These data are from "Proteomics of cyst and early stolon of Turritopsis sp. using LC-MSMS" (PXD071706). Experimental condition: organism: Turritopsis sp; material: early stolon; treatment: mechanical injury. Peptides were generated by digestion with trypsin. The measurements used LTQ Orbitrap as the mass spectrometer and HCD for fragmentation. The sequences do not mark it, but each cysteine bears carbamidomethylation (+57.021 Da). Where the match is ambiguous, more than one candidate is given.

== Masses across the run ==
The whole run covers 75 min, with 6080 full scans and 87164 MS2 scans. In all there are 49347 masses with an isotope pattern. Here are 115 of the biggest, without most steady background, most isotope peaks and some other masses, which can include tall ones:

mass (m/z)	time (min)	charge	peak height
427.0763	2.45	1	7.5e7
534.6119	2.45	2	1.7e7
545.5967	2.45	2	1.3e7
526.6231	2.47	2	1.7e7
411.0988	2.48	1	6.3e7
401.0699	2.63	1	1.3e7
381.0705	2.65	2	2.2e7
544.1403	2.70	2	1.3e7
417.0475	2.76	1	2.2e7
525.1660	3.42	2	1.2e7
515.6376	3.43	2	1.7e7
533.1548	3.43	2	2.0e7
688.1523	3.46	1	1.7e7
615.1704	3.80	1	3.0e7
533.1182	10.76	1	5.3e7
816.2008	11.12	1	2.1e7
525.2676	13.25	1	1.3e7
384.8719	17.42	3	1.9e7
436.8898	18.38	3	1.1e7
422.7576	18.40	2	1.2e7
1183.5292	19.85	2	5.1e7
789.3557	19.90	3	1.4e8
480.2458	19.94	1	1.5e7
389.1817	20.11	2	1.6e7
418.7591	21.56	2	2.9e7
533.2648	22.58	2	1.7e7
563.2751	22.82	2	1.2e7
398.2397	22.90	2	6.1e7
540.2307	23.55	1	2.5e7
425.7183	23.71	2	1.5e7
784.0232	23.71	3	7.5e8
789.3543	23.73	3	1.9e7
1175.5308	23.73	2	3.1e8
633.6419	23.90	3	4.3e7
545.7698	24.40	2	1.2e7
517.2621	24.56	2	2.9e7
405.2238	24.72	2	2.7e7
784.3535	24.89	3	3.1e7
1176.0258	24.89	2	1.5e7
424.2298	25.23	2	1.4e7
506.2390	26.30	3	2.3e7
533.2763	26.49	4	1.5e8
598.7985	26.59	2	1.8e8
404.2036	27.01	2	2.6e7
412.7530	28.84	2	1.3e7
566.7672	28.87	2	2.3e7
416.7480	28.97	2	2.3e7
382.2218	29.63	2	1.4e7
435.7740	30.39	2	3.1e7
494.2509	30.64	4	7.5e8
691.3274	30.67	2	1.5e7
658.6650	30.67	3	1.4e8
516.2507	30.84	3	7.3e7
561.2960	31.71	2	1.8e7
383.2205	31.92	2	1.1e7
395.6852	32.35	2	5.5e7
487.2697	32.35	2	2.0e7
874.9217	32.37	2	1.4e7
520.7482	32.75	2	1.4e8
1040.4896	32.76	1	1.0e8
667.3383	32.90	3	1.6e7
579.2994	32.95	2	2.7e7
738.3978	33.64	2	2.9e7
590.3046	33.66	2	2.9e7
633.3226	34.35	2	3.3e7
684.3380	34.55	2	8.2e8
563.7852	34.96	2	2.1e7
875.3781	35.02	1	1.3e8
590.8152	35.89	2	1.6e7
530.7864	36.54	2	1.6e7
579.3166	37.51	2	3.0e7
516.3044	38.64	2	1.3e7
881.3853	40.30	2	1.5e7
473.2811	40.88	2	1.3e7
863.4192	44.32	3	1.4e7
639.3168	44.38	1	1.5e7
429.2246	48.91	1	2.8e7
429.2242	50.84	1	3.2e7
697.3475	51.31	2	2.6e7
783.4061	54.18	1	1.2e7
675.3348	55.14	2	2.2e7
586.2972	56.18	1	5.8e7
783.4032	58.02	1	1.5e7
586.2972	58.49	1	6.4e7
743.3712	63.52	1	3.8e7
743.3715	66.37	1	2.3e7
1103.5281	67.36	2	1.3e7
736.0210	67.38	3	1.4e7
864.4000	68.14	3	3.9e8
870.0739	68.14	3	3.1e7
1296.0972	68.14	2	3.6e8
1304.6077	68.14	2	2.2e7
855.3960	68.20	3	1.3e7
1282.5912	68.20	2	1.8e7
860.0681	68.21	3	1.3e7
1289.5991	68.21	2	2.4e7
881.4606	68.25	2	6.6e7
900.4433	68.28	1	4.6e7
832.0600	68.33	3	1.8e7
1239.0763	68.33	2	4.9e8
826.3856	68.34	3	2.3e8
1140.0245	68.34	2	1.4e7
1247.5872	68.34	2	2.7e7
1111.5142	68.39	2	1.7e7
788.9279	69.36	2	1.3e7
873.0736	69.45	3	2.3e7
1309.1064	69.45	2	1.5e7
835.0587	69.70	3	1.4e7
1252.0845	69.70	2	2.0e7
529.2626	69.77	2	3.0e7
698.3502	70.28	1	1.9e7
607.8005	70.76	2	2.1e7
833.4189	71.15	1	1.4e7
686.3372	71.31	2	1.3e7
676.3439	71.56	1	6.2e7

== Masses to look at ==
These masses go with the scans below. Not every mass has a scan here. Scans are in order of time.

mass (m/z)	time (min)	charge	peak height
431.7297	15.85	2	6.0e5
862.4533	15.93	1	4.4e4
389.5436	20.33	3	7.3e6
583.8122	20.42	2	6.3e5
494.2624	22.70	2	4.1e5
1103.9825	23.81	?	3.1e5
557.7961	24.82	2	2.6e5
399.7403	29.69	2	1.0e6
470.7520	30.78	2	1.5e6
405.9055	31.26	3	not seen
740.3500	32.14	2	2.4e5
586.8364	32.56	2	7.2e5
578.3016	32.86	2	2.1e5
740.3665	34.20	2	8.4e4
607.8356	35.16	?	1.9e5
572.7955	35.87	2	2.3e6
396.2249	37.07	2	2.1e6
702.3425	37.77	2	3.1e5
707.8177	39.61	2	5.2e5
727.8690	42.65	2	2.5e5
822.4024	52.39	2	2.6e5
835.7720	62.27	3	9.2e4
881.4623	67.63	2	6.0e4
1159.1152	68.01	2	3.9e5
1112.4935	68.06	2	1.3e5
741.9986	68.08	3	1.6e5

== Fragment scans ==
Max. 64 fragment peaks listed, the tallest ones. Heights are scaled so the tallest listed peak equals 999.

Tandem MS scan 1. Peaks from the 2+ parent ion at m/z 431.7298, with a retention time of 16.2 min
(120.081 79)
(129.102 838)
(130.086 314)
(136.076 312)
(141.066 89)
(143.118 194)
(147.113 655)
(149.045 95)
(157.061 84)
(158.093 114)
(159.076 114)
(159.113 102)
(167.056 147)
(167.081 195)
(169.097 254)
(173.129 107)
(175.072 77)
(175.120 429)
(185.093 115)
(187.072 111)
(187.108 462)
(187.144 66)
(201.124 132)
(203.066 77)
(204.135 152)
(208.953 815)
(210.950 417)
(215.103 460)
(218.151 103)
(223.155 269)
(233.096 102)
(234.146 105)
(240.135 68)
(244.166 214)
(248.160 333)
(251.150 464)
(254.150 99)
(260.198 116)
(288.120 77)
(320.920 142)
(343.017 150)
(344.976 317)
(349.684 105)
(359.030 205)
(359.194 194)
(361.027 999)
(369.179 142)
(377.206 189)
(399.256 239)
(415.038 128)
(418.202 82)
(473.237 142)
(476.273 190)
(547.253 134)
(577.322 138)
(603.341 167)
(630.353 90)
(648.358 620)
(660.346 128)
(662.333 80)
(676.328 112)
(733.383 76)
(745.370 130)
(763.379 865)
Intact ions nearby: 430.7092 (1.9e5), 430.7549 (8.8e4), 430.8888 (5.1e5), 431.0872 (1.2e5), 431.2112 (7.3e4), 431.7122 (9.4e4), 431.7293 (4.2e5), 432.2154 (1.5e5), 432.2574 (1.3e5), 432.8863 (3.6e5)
Likeliest peptide: VDATVETK, 0.99
Matched peaks: 129.102 = y1-H2O+, 130.086 = y1-NH3+, 147.113 = y1+, 187.108 = a2+, 215.103 = b2+, 248.160 = y2+, 288.120 = int. DAT, 359.194 = y3-H2O+, 369.179 = b4-H2O+, 377.206 = y3+, 476.273 = y4+, 577.322 = y5+, 630.353 = y6-H2O+, 648.358 = y6+, 745.370 = y7-H2O+, 763.379 = y7+

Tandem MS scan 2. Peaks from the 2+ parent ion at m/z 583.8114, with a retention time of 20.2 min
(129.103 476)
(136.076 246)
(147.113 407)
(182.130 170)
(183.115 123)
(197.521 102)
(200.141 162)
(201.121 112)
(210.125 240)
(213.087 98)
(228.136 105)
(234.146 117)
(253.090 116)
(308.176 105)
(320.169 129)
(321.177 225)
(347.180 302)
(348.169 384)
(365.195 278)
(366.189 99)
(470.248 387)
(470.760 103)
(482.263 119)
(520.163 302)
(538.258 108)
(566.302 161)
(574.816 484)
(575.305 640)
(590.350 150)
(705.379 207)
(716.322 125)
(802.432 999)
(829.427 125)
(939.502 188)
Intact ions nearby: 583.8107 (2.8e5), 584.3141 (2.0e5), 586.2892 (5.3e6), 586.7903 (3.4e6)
Likeliest peptide: QVHPDVGISSK, 0.99
Matched peaks: 129.103 = y1-H2O+, 147.113 = y1+, 200.141 = a2+, 210.125 = b2-H2O+, 213.087 = int. PD, 228.136 = b2+, 234.146 = y2+, 321.177 = y3+, 347.180 = b3-H2O+, 348.169 = b3-NH3+, 365.195 = b3+, 470.248 = y9++, 482.263 = int. PDVGI, 574.816 = p-H2O++, 575.305 = p-NH3++, 590.350 = y6+, 705.379 = y7+, 802.432 = y8+, 829.427 = b8-NH3+, 939.502 = y9+

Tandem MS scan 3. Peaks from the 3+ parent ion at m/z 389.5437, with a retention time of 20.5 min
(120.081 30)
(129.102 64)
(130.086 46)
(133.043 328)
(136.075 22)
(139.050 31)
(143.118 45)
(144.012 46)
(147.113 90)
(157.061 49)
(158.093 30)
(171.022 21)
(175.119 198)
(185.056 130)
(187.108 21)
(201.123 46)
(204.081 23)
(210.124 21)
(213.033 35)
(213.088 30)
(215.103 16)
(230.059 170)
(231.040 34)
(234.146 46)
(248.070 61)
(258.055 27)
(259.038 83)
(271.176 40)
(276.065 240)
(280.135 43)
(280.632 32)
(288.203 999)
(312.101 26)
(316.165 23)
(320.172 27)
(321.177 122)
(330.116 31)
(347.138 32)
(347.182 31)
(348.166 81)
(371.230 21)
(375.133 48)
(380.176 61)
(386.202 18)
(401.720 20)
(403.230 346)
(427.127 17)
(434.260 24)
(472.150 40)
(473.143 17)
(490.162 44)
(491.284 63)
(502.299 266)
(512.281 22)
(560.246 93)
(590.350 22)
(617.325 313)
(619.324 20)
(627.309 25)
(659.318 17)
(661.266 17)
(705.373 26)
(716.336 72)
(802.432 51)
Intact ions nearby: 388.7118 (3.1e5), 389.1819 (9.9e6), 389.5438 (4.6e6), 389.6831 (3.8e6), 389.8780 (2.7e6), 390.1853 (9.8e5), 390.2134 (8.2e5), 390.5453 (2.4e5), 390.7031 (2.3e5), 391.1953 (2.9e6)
Same neutral mass as scan 2, in a different charge state and at about the same time. Recurring here: scan 2's y1+, y2+, y3+, y6+, y7+ and y8+.
Likeliest peptide: QVHPDVGISSK, 0.99
Matched peaks: 129.102 = y1-H2O+, 130.086 = y1-NH3+, 147.113 = y1+, 210.124 = b2-H2O+, 234.146 = y2+, 280.135 = b5-H2O++, 321.177 = y3+, 347.182 = b3-H2O+, 348.166 = b3-NH3+, 401.720 = y8++, 434.260 = y4+, 491.284 = y5+, 560.246 = b5-NH3+, 590.350 = y6+, 659.318 = b6-NH3+, 705.373 = y7+, 716.336 = b7-NH3+, 802.432 = y8+

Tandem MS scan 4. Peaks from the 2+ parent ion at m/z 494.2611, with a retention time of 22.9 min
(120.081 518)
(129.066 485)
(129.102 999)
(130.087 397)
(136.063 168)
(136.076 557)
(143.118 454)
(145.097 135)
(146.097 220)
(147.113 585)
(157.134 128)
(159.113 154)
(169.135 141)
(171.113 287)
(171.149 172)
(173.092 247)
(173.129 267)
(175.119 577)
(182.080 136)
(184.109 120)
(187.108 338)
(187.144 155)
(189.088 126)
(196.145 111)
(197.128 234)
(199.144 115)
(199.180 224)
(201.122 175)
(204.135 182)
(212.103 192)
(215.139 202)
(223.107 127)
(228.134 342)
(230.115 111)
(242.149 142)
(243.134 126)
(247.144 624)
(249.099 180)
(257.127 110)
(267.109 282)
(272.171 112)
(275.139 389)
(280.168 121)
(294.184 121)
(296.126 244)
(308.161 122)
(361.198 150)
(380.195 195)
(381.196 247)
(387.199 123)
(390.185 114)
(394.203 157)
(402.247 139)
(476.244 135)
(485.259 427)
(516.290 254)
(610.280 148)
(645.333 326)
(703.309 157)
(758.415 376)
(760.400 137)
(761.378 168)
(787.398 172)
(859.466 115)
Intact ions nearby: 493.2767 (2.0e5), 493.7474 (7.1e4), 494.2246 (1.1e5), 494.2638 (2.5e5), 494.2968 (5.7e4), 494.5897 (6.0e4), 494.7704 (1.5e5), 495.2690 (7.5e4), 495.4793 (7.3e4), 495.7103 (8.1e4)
Likeliest peptide: none found

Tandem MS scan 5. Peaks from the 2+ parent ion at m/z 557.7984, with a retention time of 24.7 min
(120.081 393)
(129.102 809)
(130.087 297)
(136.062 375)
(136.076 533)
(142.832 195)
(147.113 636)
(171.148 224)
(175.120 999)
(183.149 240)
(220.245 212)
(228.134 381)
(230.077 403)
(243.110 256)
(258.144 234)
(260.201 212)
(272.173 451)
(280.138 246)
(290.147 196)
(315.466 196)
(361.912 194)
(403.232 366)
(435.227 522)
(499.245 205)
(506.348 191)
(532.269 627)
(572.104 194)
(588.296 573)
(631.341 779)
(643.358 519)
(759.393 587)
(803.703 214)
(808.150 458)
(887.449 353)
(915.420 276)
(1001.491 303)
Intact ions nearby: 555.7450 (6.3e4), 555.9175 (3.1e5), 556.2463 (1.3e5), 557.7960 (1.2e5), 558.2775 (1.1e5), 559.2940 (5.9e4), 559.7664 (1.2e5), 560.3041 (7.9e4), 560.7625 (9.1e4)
Likeliest peptide: LNQQVEIDR, 0.99
Matched peaks: 175.120 = y1+, 228.134 = b2+, 290.147 = y2+, 403.232 = y3+, 435.227 = y7-H2O++, 532.269 = y4+, 631.341 = y5+, 759.393 = y6+, 887.449 = y7+, 1001.491 = y8+

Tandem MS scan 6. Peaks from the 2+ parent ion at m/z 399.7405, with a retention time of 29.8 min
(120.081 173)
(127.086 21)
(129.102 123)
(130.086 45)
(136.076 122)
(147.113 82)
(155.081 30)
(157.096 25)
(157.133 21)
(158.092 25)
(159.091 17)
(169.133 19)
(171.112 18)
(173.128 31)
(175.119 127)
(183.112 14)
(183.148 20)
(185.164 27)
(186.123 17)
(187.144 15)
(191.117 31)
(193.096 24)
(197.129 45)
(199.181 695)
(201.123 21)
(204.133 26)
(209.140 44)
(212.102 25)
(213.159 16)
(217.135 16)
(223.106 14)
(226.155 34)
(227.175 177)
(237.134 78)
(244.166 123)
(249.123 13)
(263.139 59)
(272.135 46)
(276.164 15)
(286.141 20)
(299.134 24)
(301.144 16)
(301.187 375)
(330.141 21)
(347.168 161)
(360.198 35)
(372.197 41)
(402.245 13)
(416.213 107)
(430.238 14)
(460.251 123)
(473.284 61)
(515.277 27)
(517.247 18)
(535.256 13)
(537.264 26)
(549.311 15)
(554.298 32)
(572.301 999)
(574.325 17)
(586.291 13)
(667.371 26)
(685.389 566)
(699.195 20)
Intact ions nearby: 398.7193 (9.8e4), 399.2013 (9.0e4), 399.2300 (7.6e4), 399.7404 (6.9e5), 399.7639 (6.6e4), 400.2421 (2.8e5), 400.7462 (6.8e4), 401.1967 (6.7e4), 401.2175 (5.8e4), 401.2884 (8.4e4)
Likeliest peptide: ILGVDGPK, 0.99
Matched peaks: 127.086 = int. GP-CO, 129.102 = y1-H2O+, 130.086 = y1-NH3+, 147.113 = y1+, 155.081 = int. GP, 157.096 = int. GV, 171.112 = int. LG, 199.181 = a2+, 226.155 = y2-H2O+, 227.175 = b2+, 244.166 = y2+, 301.187 = y3+, 416.213 = y4+, 515.277 = y5+, 554.298 = y6-H2O+, 572.301 = y6+, 667.371 = y7-H2O+, 685.389 = y7+

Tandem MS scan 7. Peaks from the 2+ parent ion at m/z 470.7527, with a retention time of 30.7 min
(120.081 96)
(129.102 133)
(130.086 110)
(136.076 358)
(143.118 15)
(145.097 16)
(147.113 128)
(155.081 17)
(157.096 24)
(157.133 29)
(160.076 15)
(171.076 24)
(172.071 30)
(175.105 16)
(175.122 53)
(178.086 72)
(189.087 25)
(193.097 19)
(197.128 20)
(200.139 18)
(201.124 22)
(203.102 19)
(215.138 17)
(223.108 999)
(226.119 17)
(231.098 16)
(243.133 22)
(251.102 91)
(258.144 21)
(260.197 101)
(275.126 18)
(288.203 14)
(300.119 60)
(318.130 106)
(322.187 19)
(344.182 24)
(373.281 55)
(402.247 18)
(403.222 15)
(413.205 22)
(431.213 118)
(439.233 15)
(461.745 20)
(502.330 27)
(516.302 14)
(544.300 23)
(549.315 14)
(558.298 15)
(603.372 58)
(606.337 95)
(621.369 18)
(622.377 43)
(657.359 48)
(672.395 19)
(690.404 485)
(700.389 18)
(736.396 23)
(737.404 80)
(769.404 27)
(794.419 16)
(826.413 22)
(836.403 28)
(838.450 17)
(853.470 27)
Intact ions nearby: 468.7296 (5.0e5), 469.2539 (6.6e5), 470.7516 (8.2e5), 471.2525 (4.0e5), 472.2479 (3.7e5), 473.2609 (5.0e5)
Likeliest peptide: no reliable match

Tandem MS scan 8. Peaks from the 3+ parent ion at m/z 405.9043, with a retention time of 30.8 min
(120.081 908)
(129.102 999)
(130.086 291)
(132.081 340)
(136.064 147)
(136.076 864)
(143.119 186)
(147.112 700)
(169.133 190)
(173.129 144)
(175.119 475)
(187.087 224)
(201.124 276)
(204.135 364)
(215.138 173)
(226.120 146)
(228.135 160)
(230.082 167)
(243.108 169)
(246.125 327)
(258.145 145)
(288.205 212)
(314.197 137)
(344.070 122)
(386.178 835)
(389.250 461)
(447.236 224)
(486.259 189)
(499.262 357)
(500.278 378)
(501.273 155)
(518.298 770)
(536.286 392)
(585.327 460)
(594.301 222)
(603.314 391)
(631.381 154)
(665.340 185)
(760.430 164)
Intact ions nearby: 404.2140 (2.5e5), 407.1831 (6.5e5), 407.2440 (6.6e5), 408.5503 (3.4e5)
Likeliest peptide: KEVEVIETIR, 0.99
Matched peaks: 175.119 = y1+, 258.145 = b2+, 288.205 = y2+, 389.250 = y3+, 486.259 = b4+, 500.278 = y4-H2O+, 501.273 = y4-NH3+, 518.298 = y4+, 585.327 = b5+, 631.381 = y5+

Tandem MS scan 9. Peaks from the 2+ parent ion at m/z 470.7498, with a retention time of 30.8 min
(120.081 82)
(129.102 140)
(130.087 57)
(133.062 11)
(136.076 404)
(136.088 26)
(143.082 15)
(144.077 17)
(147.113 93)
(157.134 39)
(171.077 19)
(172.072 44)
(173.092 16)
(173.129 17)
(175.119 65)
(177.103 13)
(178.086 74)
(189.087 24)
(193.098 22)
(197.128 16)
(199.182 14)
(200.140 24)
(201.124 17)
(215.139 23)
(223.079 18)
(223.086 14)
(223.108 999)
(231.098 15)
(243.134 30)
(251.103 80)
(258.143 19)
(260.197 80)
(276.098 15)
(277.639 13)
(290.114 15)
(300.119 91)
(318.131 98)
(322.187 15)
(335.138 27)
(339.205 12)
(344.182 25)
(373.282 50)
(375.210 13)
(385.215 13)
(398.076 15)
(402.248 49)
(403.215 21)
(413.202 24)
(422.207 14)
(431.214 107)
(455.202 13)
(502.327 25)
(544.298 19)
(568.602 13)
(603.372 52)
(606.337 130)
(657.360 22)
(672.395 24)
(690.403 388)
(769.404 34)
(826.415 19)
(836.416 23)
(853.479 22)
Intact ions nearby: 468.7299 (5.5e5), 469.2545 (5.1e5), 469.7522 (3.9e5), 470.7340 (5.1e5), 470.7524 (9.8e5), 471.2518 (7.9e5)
Likeliest peptide: unknown

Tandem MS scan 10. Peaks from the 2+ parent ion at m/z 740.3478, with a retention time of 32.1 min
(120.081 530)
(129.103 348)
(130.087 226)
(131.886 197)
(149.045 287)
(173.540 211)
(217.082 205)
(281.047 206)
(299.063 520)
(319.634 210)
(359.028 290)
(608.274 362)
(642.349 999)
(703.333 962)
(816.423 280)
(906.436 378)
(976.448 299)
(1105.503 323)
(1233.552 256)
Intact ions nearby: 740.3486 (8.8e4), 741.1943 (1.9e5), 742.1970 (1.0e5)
Likeliest peptide: VFQECLPNSTER, 0.90
Matched peaks: 120.081 = imm(F), 608.274 = y10-H2O++, 703.333 = y6+, 816.423 = y7+, 976.448 = y8+, 1105.503 = y9+, 1233.552 = y10+

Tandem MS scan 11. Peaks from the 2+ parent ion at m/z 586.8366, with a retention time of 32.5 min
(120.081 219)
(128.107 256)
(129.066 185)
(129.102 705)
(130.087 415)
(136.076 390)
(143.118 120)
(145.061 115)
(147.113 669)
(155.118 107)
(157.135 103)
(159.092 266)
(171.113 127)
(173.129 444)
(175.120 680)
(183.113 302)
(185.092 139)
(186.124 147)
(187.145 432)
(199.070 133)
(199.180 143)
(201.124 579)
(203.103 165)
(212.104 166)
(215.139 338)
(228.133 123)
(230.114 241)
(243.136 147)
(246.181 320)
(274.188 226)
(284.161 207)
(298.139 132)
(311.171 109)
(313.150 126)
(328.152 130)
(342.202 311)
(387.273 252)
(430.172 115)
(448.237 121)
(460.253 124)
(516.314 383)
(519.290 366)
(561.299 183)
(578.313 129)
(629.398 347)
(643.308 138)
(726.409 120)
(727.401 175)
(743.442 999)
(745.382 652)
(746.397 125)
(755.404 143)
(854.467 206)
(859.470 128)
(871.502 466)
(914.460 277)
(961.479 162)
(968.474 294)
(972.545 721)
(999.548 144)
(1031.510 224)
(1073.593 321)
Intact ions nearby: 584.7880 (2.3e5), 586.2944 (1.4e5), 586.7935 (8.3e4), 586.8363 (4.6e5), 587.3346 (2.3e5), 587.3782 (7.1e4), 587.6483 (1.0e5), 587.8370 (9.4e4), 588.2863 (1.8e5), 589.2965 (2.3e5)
Likeliest peptide: VTTQNLEIVR, 0.99
Matched peaks: 173.129 = a2+, 175.120 = y1+, 183.113 = b2-H2O+, 201.124 = b2+, 274.188 = y2+, 284.161 = b3-H2O+, 342.202 = int. EIV, 387.273 = y3+, 516.314 = y4+, 629.398 = y5+, 726.409 = y6-NH3+, 743.442 = y6+, 854.467 = y7-NH3+, 871.502 = y7+, 972.545 = y8+, 1073.593 = y9+

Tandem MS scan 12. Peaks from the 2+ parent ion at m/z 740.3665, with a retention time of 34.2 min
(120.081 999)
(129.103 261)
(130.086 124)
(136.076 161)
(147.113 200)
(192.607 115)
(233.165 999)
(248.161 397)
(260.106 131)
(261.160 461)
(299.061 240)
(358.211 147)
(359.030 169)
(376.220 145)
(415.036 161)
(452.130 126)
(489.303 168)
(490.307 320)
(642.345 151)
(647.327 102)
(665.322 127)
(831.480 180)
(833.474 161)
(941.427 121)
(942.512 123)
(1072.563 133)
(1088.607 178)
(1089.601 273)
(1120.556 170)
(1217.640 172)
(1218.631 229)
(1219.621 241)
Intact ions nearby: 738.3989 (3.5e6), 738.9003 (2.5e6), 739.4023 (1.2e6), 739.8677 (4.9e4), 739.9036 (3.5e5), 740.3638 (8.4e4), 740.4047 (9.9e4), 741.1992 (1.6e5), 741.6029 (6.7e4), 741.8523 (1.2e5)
Likeliest peptide: unknown

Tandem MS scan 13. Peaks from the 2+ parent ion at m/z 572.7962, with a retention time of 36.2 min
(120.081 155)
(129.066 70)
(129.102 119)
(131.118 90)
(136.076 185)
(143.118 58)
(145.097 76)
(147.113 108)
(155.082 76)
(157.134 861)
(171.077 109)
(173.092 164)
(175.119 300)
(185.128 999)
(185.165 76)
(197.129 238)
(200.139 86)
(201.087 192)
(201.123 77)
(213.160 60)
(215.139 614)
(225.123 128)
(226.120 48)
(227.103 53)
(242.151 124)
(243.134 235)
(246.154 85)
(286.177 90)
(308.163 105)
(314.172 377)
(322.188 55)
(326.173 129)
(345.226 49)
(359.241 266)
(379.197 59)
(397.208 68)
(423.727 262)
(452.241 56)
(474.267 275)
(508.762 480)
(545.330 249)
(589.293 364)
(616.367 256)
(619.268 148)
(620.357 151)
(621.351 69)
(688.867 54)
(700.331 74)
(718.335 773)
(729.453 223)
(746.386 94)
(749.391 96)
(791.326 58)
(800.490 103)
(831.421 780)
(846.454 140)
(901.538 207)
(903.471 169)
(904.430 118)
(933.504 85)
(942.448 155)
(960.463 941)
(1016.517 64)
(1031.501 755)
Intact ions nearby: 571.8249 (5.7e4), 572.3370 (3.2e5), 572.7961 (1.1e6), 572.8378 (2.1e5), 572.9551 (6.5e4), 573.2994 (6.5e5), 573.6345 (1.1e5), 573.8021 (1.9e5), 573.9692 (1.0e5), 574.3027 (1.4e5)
Likeliest peptide: IAELEDDLAR, 0.99
Matched peaks: 157.134 = a2+, 173.092 = int. AE-CO, 175.119 = y1+, 185.128 = b2+, 201.087 = int. AE, 215.139 = int. EL-CO, 225.123 = int. EL-H2O, 243.134 = int. EL, 246.154 = y2+, 286.177 = a3+, 314.172 = b3+, 359.241 = y3+, 474.267 = y4+, 589.293 = y5+, 700.331 = y6-H2O+, 718.335 = y6+, 831.421 = y7+, 942.448 = y8-H2O+, 960.463 = y8+, 1031.501 = y9+

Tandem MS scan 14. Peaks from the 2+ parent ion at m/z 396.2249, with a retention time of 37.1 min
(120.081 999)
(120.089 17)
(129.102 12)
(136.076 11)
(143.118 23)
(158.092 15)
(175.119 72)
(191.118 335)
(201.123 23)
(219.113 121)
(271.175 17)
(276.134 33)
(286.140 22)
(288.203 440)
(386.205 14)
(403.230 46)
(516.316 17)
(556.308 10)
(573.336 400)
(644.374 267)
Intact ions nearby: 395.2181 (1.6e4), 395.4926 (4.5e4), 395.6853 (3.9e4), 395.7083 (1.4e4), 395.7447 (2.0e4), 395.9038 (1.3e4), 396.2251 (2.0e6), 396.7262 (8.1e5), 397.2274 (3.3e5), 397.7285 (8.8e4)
Likeliest peptide: no reliable match

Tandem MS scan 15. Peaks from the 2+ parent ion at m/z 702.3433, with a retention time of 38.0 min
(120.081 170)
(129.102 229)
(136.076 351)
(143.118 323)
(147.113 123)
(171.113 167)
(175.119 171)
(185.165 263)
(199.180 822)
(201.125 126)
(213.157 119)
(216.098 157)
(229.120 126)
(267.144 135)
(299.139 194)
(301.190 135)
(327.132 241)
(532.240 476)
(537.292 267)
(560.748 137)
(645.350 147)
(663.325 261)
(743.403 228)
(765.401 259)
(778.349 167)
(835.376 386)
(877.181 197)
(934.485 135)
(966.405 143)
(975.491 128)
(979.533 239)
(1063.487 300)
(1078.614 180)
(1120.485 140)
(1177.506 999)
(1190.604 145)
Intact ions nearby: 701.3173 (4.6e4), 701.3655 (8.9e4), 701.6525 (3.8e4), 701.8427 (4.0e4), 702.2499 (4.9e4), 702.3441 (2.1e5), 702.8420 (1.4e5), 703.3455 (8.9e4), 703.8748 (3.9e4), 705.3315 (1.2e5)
Likeliest peptide: IIGGPMGDCGLTGR, 0.99
Matched peaks: 143.118 = int. IG-CO, 171.113 = int. IG, 175.119 = y1+, 199.180 = a2+, 532.240 = y10++, 560.748 = y11++, 663.325 = y6+, 778.349 = y7+, 835.376 = y8+, 966.405 = y9+, 1120.485 = y11+, 1177.506 = y12+

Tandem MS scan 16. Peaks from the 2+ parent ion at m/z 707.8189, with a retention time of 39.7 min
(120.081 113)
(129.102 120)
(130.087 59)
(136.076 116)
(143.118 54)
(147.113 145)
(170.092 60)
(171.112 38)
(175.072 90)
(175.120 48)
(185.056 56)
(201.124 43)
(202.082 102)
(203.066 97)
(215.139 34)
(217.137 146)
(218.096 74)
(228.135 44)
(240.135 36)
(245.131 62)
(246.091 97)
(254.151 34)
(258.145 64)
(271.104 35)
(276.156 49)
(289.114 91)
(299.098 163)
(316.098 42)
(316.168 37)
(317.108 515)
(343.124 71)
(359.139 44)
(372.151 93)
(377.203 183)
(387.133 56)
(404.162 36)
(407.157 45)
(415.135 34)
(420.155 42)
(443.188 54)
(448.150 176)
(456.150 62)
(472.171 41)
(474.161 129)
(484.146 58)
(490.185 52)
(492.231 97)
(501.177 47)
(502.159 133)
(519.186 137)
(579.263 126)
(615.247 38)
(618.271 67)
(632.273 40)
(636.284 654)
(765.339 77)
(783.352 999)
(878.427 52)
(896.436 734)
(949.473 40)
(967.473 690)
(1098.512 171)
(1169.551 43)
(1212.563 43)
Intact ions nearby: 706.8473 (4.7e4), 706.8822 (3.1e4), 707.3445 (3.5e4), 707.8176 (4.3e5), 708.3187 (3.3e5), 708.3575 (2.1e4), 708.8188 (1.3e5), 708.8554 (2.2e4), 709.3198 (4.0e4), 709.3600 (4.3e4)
Likeliest peptide: DSNMALFGSDTEK, 0.90
Matched peaks: 120.081 = imm(F), 129.102 = y1-H2O+, 130.087 = y1-NH3+, 147.113 = y1+, 175.072 = a2+, 185.056 = b2-H2O+, 202.082 = int. SN, 203.066 = b2+, 218.096 = int. NM-CO, 246.091 = int. NM, 258.145 = y2-H2O+, 276.156 = y2+, 289.114 = a3+, 299.098 = b3-H2O+, 316.168 = int. MAL, 317.108 = b3+, 377.203 = y3+, 404.162 = int. SNMA, 407.157 = int. FGSD, 420.155 = a4+, 448.150 = b4+, 492.231 = y4+, 501.177 = b5-H2O+, 502.159 = b5-NH3+, 519.186 = b5+, 579.263 = y5+, 615.247 = b6-NH3+, 618.271 = y6-H2O+, 632.273 = b6+, 636.284 = y6+, 765.339 = y7-H2O+, 783.352 = y7+, 878.427 = y8-H2O+, 896.436 = y8+, 967.473 = y9+, 1098.512 = y10+, 1212.563 = y11+

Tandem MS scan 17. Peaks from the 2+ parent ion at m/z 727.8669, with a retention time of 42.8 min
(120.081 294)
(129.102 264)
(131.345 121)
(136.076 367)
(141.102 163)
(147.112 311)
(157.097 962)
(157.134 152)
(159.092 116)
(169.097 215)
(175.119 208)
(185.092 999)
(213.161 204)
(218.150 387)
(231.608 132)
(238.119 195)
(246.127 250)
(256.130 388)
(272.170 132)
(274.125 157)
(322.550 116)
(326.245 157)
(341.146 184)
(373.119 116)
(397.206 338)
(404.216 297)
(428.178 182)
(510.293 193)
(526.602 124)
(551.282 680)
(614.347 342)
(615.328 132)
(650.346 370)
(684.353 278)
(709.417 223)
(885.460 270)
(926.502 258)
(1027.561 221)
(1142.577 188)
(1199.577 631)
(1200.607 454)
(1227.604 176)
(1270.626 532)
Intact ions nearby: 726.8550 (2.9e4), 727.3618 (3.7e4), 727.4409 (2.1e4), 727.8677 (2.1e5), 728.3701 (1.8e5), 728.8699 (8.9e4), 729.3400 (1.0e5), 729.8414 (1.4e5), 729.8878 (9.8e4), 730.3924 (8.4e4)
Likeliest peptide: SPASDAYIVFGEAK, 0.99
Matched peaks: 120.081 = imm(F), 129.102 = y1-H2O+, 136.076 = imm(Y), 141.102 = int. PA-CO, 147.112 = y1+, 157.097 = a2+, 169.097 = int. PA, 185.092 = b2+, 213.161 = int. IV, 218.150 = y2+, 238.119 = b3-H2O+, 256.130 = b3+, 404.216 = y4+, 551.282 = y5+, 650.346 = y6+, 684.353 = y13++, 926.502 = y8+, 1199.577 = y11+, 1270.626 = y12+

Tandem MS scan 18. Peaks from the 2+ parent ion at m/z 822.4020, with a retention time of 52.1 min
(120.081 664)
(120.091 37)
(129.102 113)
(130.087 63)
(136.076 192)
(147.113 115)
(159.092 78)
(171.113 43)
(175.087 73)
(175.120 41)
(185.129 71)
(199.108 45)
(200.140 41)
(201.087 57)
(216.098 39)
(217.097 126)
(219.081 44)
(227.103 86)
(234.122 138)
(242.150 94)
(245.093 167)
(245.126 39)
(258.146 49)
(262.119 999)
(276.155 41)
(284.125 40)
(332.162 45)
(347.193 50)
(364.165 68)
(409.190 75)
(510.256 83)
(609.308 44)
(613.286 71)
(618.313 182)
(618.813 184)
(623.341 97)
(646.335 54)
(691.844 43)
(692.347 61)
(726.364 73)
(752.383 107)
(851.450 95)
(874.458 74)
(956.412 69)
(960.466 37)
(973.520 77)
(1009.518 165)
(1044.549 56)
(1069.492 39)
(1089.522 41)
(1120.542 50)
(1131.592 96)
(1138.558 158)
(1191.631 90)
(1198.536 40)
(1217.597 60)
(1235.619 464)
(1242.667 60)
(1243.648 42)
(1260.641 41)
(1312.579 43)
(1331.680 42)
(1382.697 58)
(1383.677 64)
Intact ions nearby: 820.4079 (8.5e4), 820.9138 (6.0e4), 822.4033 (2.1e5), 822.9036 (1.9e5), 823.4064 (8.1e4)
Likeliest peptide: unknown

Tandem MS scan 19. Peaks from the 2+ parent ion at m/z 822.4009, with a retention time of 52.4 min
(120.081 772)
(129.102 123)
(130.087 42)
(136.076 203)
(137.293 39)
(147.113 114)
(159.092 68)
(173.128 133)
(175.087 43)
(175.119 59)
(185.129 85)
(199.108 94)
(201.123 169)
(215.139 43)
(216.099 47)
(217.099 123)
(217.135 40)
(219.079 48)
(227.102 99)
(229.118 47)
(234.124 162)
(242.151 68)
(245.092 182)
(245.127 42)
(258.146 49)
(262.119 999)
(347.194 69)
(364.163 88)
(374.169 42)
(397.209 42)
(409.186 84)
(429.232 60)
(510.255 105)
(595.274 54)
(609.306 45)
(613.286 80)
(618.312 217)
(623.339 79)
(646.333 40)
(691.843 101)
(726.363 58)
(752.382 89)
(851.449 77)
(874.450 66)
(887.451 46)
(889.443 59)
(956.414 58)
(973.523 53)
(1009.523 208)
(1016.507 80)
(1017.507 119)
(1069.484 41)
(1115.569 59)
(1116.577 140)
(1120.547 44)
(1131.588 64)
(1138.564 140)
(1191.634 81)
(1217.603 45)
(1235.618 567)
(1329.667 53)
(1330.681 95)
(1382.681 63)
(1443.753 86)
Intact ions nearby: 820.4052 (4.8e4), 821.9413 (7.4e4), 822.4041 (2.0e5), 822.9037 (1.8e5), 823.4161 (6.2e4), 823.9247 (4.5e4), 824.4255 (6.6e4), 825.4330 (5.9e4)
Likeliest peptide: unidentified

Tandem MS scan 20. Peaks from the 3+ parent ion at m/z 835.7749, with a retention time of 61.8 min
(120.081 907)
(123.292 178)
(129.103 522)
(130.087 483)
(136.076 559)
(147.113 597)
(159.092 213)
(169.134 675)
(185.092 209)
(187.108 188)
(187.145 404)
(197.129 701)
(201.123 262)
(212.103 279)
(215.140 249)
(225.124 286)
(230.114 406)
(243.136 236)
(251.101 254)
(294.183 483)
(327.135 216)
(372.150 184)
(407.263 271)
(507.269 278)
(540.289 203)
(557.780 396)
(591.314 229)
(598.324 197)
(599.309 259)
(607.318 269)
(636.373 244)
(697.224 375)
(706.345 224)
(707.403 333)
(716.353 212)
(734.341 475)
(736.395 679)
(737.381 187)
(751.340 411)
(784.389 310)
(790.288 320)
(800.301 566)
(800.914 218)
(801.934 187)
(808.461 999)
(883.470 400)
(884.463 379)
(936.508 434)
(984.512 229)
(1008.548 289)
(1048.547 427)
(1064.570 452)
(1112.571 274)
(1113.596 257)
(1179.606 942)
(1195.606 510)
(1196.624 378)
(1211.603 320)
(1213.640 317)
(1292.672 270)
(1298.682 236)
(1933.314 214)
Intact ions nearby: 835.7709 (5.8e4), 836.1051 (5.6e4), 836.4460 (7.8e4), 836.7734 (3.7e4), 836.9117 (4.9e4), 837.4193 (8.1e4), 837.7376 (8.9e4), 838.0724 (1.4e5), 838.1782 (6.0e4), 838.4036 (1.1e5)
Likeliest peptide: VPPSINQFTQTLDQQTATQLFK, 0.98
Matched peaks: 120.081 = imm(F), 129.103 = y1-H2O+, 130.087 = y1-NH3+, 147.113 = y1+, 169.134 = a2+, 185.092 = int. PS, 187.145 = int. TL-CO, 197.129 = b2+, 201.123 = int. SI, 212.103 = int. TQ-H2O, 215.140 = int. TL, 230.114 = int. TQ, 294.183 = b3+, 372.150 = int. DQQ, 407.263 = y3+, 591.314 = b6-NH3+, 636.373 = y5+, 707.403 = y6+, 736.395 = b7+, 808.461 = y7+, 883.470 = b8+, 936.508 = y8+, 984.512 = b9+, 1064.570 = y9+, 1112.571 = b10+, 1179.606 = y10+, 1195.606 = b11-H2O+, 1213.640 = b11+, 1292.672 = y11+

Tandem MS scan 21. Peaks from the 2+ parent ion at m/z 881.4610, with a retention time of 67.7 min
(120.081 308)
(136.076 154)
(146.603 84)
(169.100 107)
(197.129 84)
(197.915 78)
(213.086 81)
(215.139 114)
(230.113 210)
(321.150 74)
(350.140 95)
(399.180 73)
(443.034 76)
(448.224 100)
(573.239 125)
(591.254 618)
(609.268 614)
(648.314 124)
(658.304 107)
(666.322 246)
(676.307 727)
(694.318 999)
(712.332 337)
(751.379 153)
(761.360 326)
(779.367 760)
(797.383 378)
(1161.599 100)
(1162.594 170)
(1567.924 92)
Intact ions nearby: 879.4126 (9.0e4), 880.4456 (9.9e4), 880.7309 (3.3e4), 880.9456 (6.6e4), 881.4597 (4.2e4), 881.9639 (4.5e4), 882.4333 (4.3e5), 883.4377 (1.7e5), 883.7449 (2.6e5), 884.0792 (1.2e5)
Likeliest peptide: unidentified

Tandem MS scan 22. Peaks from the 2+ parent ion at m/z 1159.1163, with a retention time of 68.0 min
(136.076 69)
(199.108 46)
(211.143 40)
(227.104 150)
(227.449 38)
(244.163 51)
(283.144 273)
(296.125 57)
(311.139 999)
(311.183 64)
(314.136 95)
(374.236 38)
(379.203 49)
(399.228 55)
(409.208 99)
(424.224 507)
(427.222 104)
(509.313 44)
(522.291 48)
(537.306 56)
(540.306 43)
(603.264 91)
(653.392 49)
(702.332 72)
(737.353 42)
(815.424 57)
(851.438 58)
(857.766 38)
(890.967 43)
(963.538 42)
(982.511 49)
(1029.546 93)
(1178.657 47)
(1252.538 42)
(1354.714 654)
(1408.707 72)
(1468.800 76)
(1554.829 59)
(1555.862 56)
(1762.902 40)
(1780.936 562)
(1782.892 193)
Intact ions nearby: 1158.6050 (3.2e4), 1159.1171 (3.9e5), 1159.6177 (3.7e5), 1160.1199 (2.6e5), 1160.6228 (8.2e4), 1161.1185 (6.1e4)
Likeliest peptide: YFILPESLPLDTLLVDDEPK, 0.99
Matched peaks: 136.076 = imm(Y), 199.108 = int. PE-CO, 211.143 = int. LP, 227.104 = int. PE, 244.163 = y2+, 283.144 = a2+, 296.125 = int. PES-H2O, 311.139 = b2+, 314.136 = int. PES, 424.224 = b3+, 427.222 = int. LPES, 509.313 = a4+, 537.306 = b4+, 540.306 = int. PLDTL, 603.264 = y5+, 653.392 = int. PLDTLL, 702.332 = y6+, 815.424 = y7+, 890.967 = y16++, 1029.546 = y9+, 1354.714 = y12+, 1554.829 = y14+, 1762.902 = y16-H2O+, 1780.936 = y16+

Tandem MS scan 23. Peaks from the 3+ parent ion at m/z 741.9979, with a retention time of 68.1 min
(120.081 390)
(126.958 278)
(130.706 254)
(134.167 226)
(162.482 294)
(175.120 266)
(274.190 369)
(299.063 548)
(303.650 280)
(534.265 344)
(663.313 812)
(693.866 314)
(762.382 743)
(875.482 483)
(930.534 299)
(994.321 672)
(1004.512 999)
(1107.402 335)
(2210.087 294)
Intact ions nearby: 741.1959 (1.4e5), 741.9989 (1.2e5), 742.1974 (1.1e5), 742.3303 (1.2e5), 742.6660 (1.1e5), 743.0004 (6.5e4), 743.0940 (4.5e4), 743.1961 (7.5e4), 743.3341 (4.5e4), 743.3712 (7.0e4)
Likeliest peptide: CDMVDDEELLELVEMEVR, 0.99
Matched peaks: 175.120 = y1+, 274.190 = y2+, 534.265 = y4+, 663.313 = y5+, 762.382 = y6+, 875.482 = y7+, 994.321 = b8+, 1004.512 = y8+, 1107.402 = b9+

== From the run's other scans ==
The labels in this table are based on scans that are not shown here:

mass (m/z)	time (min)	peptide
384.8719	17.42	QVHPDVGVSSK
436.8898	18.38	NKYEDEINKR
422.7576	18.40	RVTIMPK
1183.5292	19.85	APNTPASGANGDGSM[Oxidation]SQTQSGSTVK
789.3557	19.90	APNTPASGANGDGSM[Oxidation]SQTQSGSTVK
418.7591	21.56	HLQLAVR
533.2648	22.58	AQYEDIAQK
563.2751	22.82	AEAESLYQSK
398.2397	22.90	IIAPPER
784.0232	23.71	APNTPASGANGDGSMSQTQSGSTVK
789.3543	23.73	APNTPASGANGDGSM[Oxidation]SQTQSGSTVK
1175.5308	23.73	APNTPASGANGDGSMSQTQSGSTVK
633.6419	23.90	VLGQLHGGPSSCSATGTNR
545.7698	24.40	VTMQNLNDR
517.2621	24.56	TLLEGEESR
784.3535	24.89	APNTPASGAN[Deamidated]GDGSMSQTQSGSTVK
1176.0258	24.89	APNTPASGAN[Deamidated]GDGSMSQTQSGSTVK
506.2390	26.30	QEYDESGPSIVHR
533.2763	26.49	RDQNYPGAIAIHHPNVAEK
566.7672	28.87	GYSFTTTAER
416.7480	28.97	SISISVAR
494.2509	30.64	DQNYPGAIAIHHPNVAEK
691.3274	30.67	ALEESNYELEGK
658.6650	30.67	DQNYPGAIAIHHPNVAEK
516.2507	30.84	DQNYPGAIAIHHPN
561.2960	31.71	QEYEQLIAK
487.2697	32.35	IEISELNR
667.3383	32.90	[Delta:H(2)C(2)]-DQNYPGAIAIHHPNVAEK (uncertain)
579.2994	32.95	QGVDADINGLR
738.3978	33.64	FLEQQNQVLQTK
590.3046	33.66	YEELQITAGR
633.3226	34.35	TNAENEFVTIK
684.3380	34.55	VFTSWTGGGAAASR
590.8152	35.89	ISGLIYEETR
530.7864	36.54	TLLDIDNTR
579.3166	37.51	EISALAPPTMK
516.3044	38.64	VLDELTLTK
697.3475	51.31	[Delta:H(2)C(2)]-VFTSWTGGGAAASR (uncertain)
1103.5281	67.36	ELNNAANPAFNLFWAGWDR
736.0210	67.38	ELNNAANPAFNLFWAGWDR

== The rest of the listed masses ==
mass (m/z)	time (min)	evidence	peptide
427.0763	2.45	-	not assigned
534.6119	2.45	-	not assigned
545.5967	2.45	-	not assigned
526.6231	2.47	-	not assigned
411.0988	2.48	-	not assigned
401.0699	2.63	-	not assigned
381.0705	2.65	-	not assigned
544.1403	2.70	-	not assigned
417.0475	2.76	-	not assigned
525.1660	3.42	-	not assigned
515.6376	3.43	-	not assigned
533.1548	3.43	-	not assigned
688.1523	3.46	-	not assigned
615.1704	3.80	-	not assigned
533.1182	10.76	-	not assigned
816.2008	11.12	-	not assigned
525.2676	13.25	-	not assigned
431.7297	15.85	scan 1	VDATVETK
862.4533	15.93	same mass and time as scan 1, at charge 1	VDATVETK
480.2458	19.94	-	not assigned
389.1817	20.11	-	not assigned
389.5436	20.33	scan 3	QVHPDVGISSK
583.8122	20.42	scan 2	QVHPDVGISSK
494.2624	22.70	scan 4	not assigned
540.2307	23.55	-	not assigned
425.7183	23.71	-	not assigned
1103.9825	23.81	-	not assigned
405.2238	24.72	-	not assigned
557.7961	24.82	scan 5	LNQQVEIDR
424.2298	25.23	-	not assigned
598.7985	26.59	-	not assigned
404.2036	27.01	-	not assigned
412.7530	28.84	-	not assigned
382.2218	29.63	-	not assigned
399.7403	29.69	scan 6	ILGVDGPK
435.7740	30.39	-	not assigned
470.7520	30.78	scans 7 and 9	not assigned
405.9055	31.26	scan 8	KEVEVIETIR
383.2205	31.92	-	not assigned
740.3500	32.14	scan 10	VFQECLPNSTER
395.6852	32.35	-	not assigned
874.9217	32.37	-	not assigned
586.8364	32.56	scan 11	VTTQNLEIVR
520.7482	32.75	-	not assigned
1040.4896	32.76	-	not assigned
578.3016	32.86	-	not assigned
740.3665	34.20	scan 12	not assigned
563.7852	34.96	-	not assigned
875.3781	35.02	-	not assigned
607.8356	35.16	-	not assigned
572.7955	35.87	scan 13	IAELEDDLAR
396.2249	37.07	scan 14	not assigned
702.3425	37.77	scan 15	IIGGPMGDCGLTGR
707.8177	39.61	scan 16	DSNMALFGSDTEK
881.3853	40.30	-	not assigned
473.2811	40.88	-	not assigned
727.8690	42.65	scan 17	SPASDAYIVFGEAK
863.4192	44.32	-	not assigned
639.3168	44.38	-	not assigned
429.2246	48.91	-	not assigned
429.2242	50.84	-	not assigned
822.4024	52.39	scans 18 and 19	not assigned
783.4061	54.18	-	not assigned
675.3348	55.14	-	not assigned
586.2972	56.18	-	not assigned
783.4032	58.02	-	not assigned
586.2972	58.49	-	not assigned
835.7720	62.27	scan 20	VPPSINQFTQTLDQQTATQLFK
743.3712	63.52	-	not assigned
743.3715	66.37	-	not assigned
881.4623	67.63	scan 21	not assigned
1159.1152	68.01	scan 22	YFILPESLPLDTLLVDDEPK
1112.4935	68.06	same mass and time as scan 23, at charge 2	CDMVDDEELLELVEMEVR
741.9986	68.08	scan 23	CDMVDDEELLELVEMEVR
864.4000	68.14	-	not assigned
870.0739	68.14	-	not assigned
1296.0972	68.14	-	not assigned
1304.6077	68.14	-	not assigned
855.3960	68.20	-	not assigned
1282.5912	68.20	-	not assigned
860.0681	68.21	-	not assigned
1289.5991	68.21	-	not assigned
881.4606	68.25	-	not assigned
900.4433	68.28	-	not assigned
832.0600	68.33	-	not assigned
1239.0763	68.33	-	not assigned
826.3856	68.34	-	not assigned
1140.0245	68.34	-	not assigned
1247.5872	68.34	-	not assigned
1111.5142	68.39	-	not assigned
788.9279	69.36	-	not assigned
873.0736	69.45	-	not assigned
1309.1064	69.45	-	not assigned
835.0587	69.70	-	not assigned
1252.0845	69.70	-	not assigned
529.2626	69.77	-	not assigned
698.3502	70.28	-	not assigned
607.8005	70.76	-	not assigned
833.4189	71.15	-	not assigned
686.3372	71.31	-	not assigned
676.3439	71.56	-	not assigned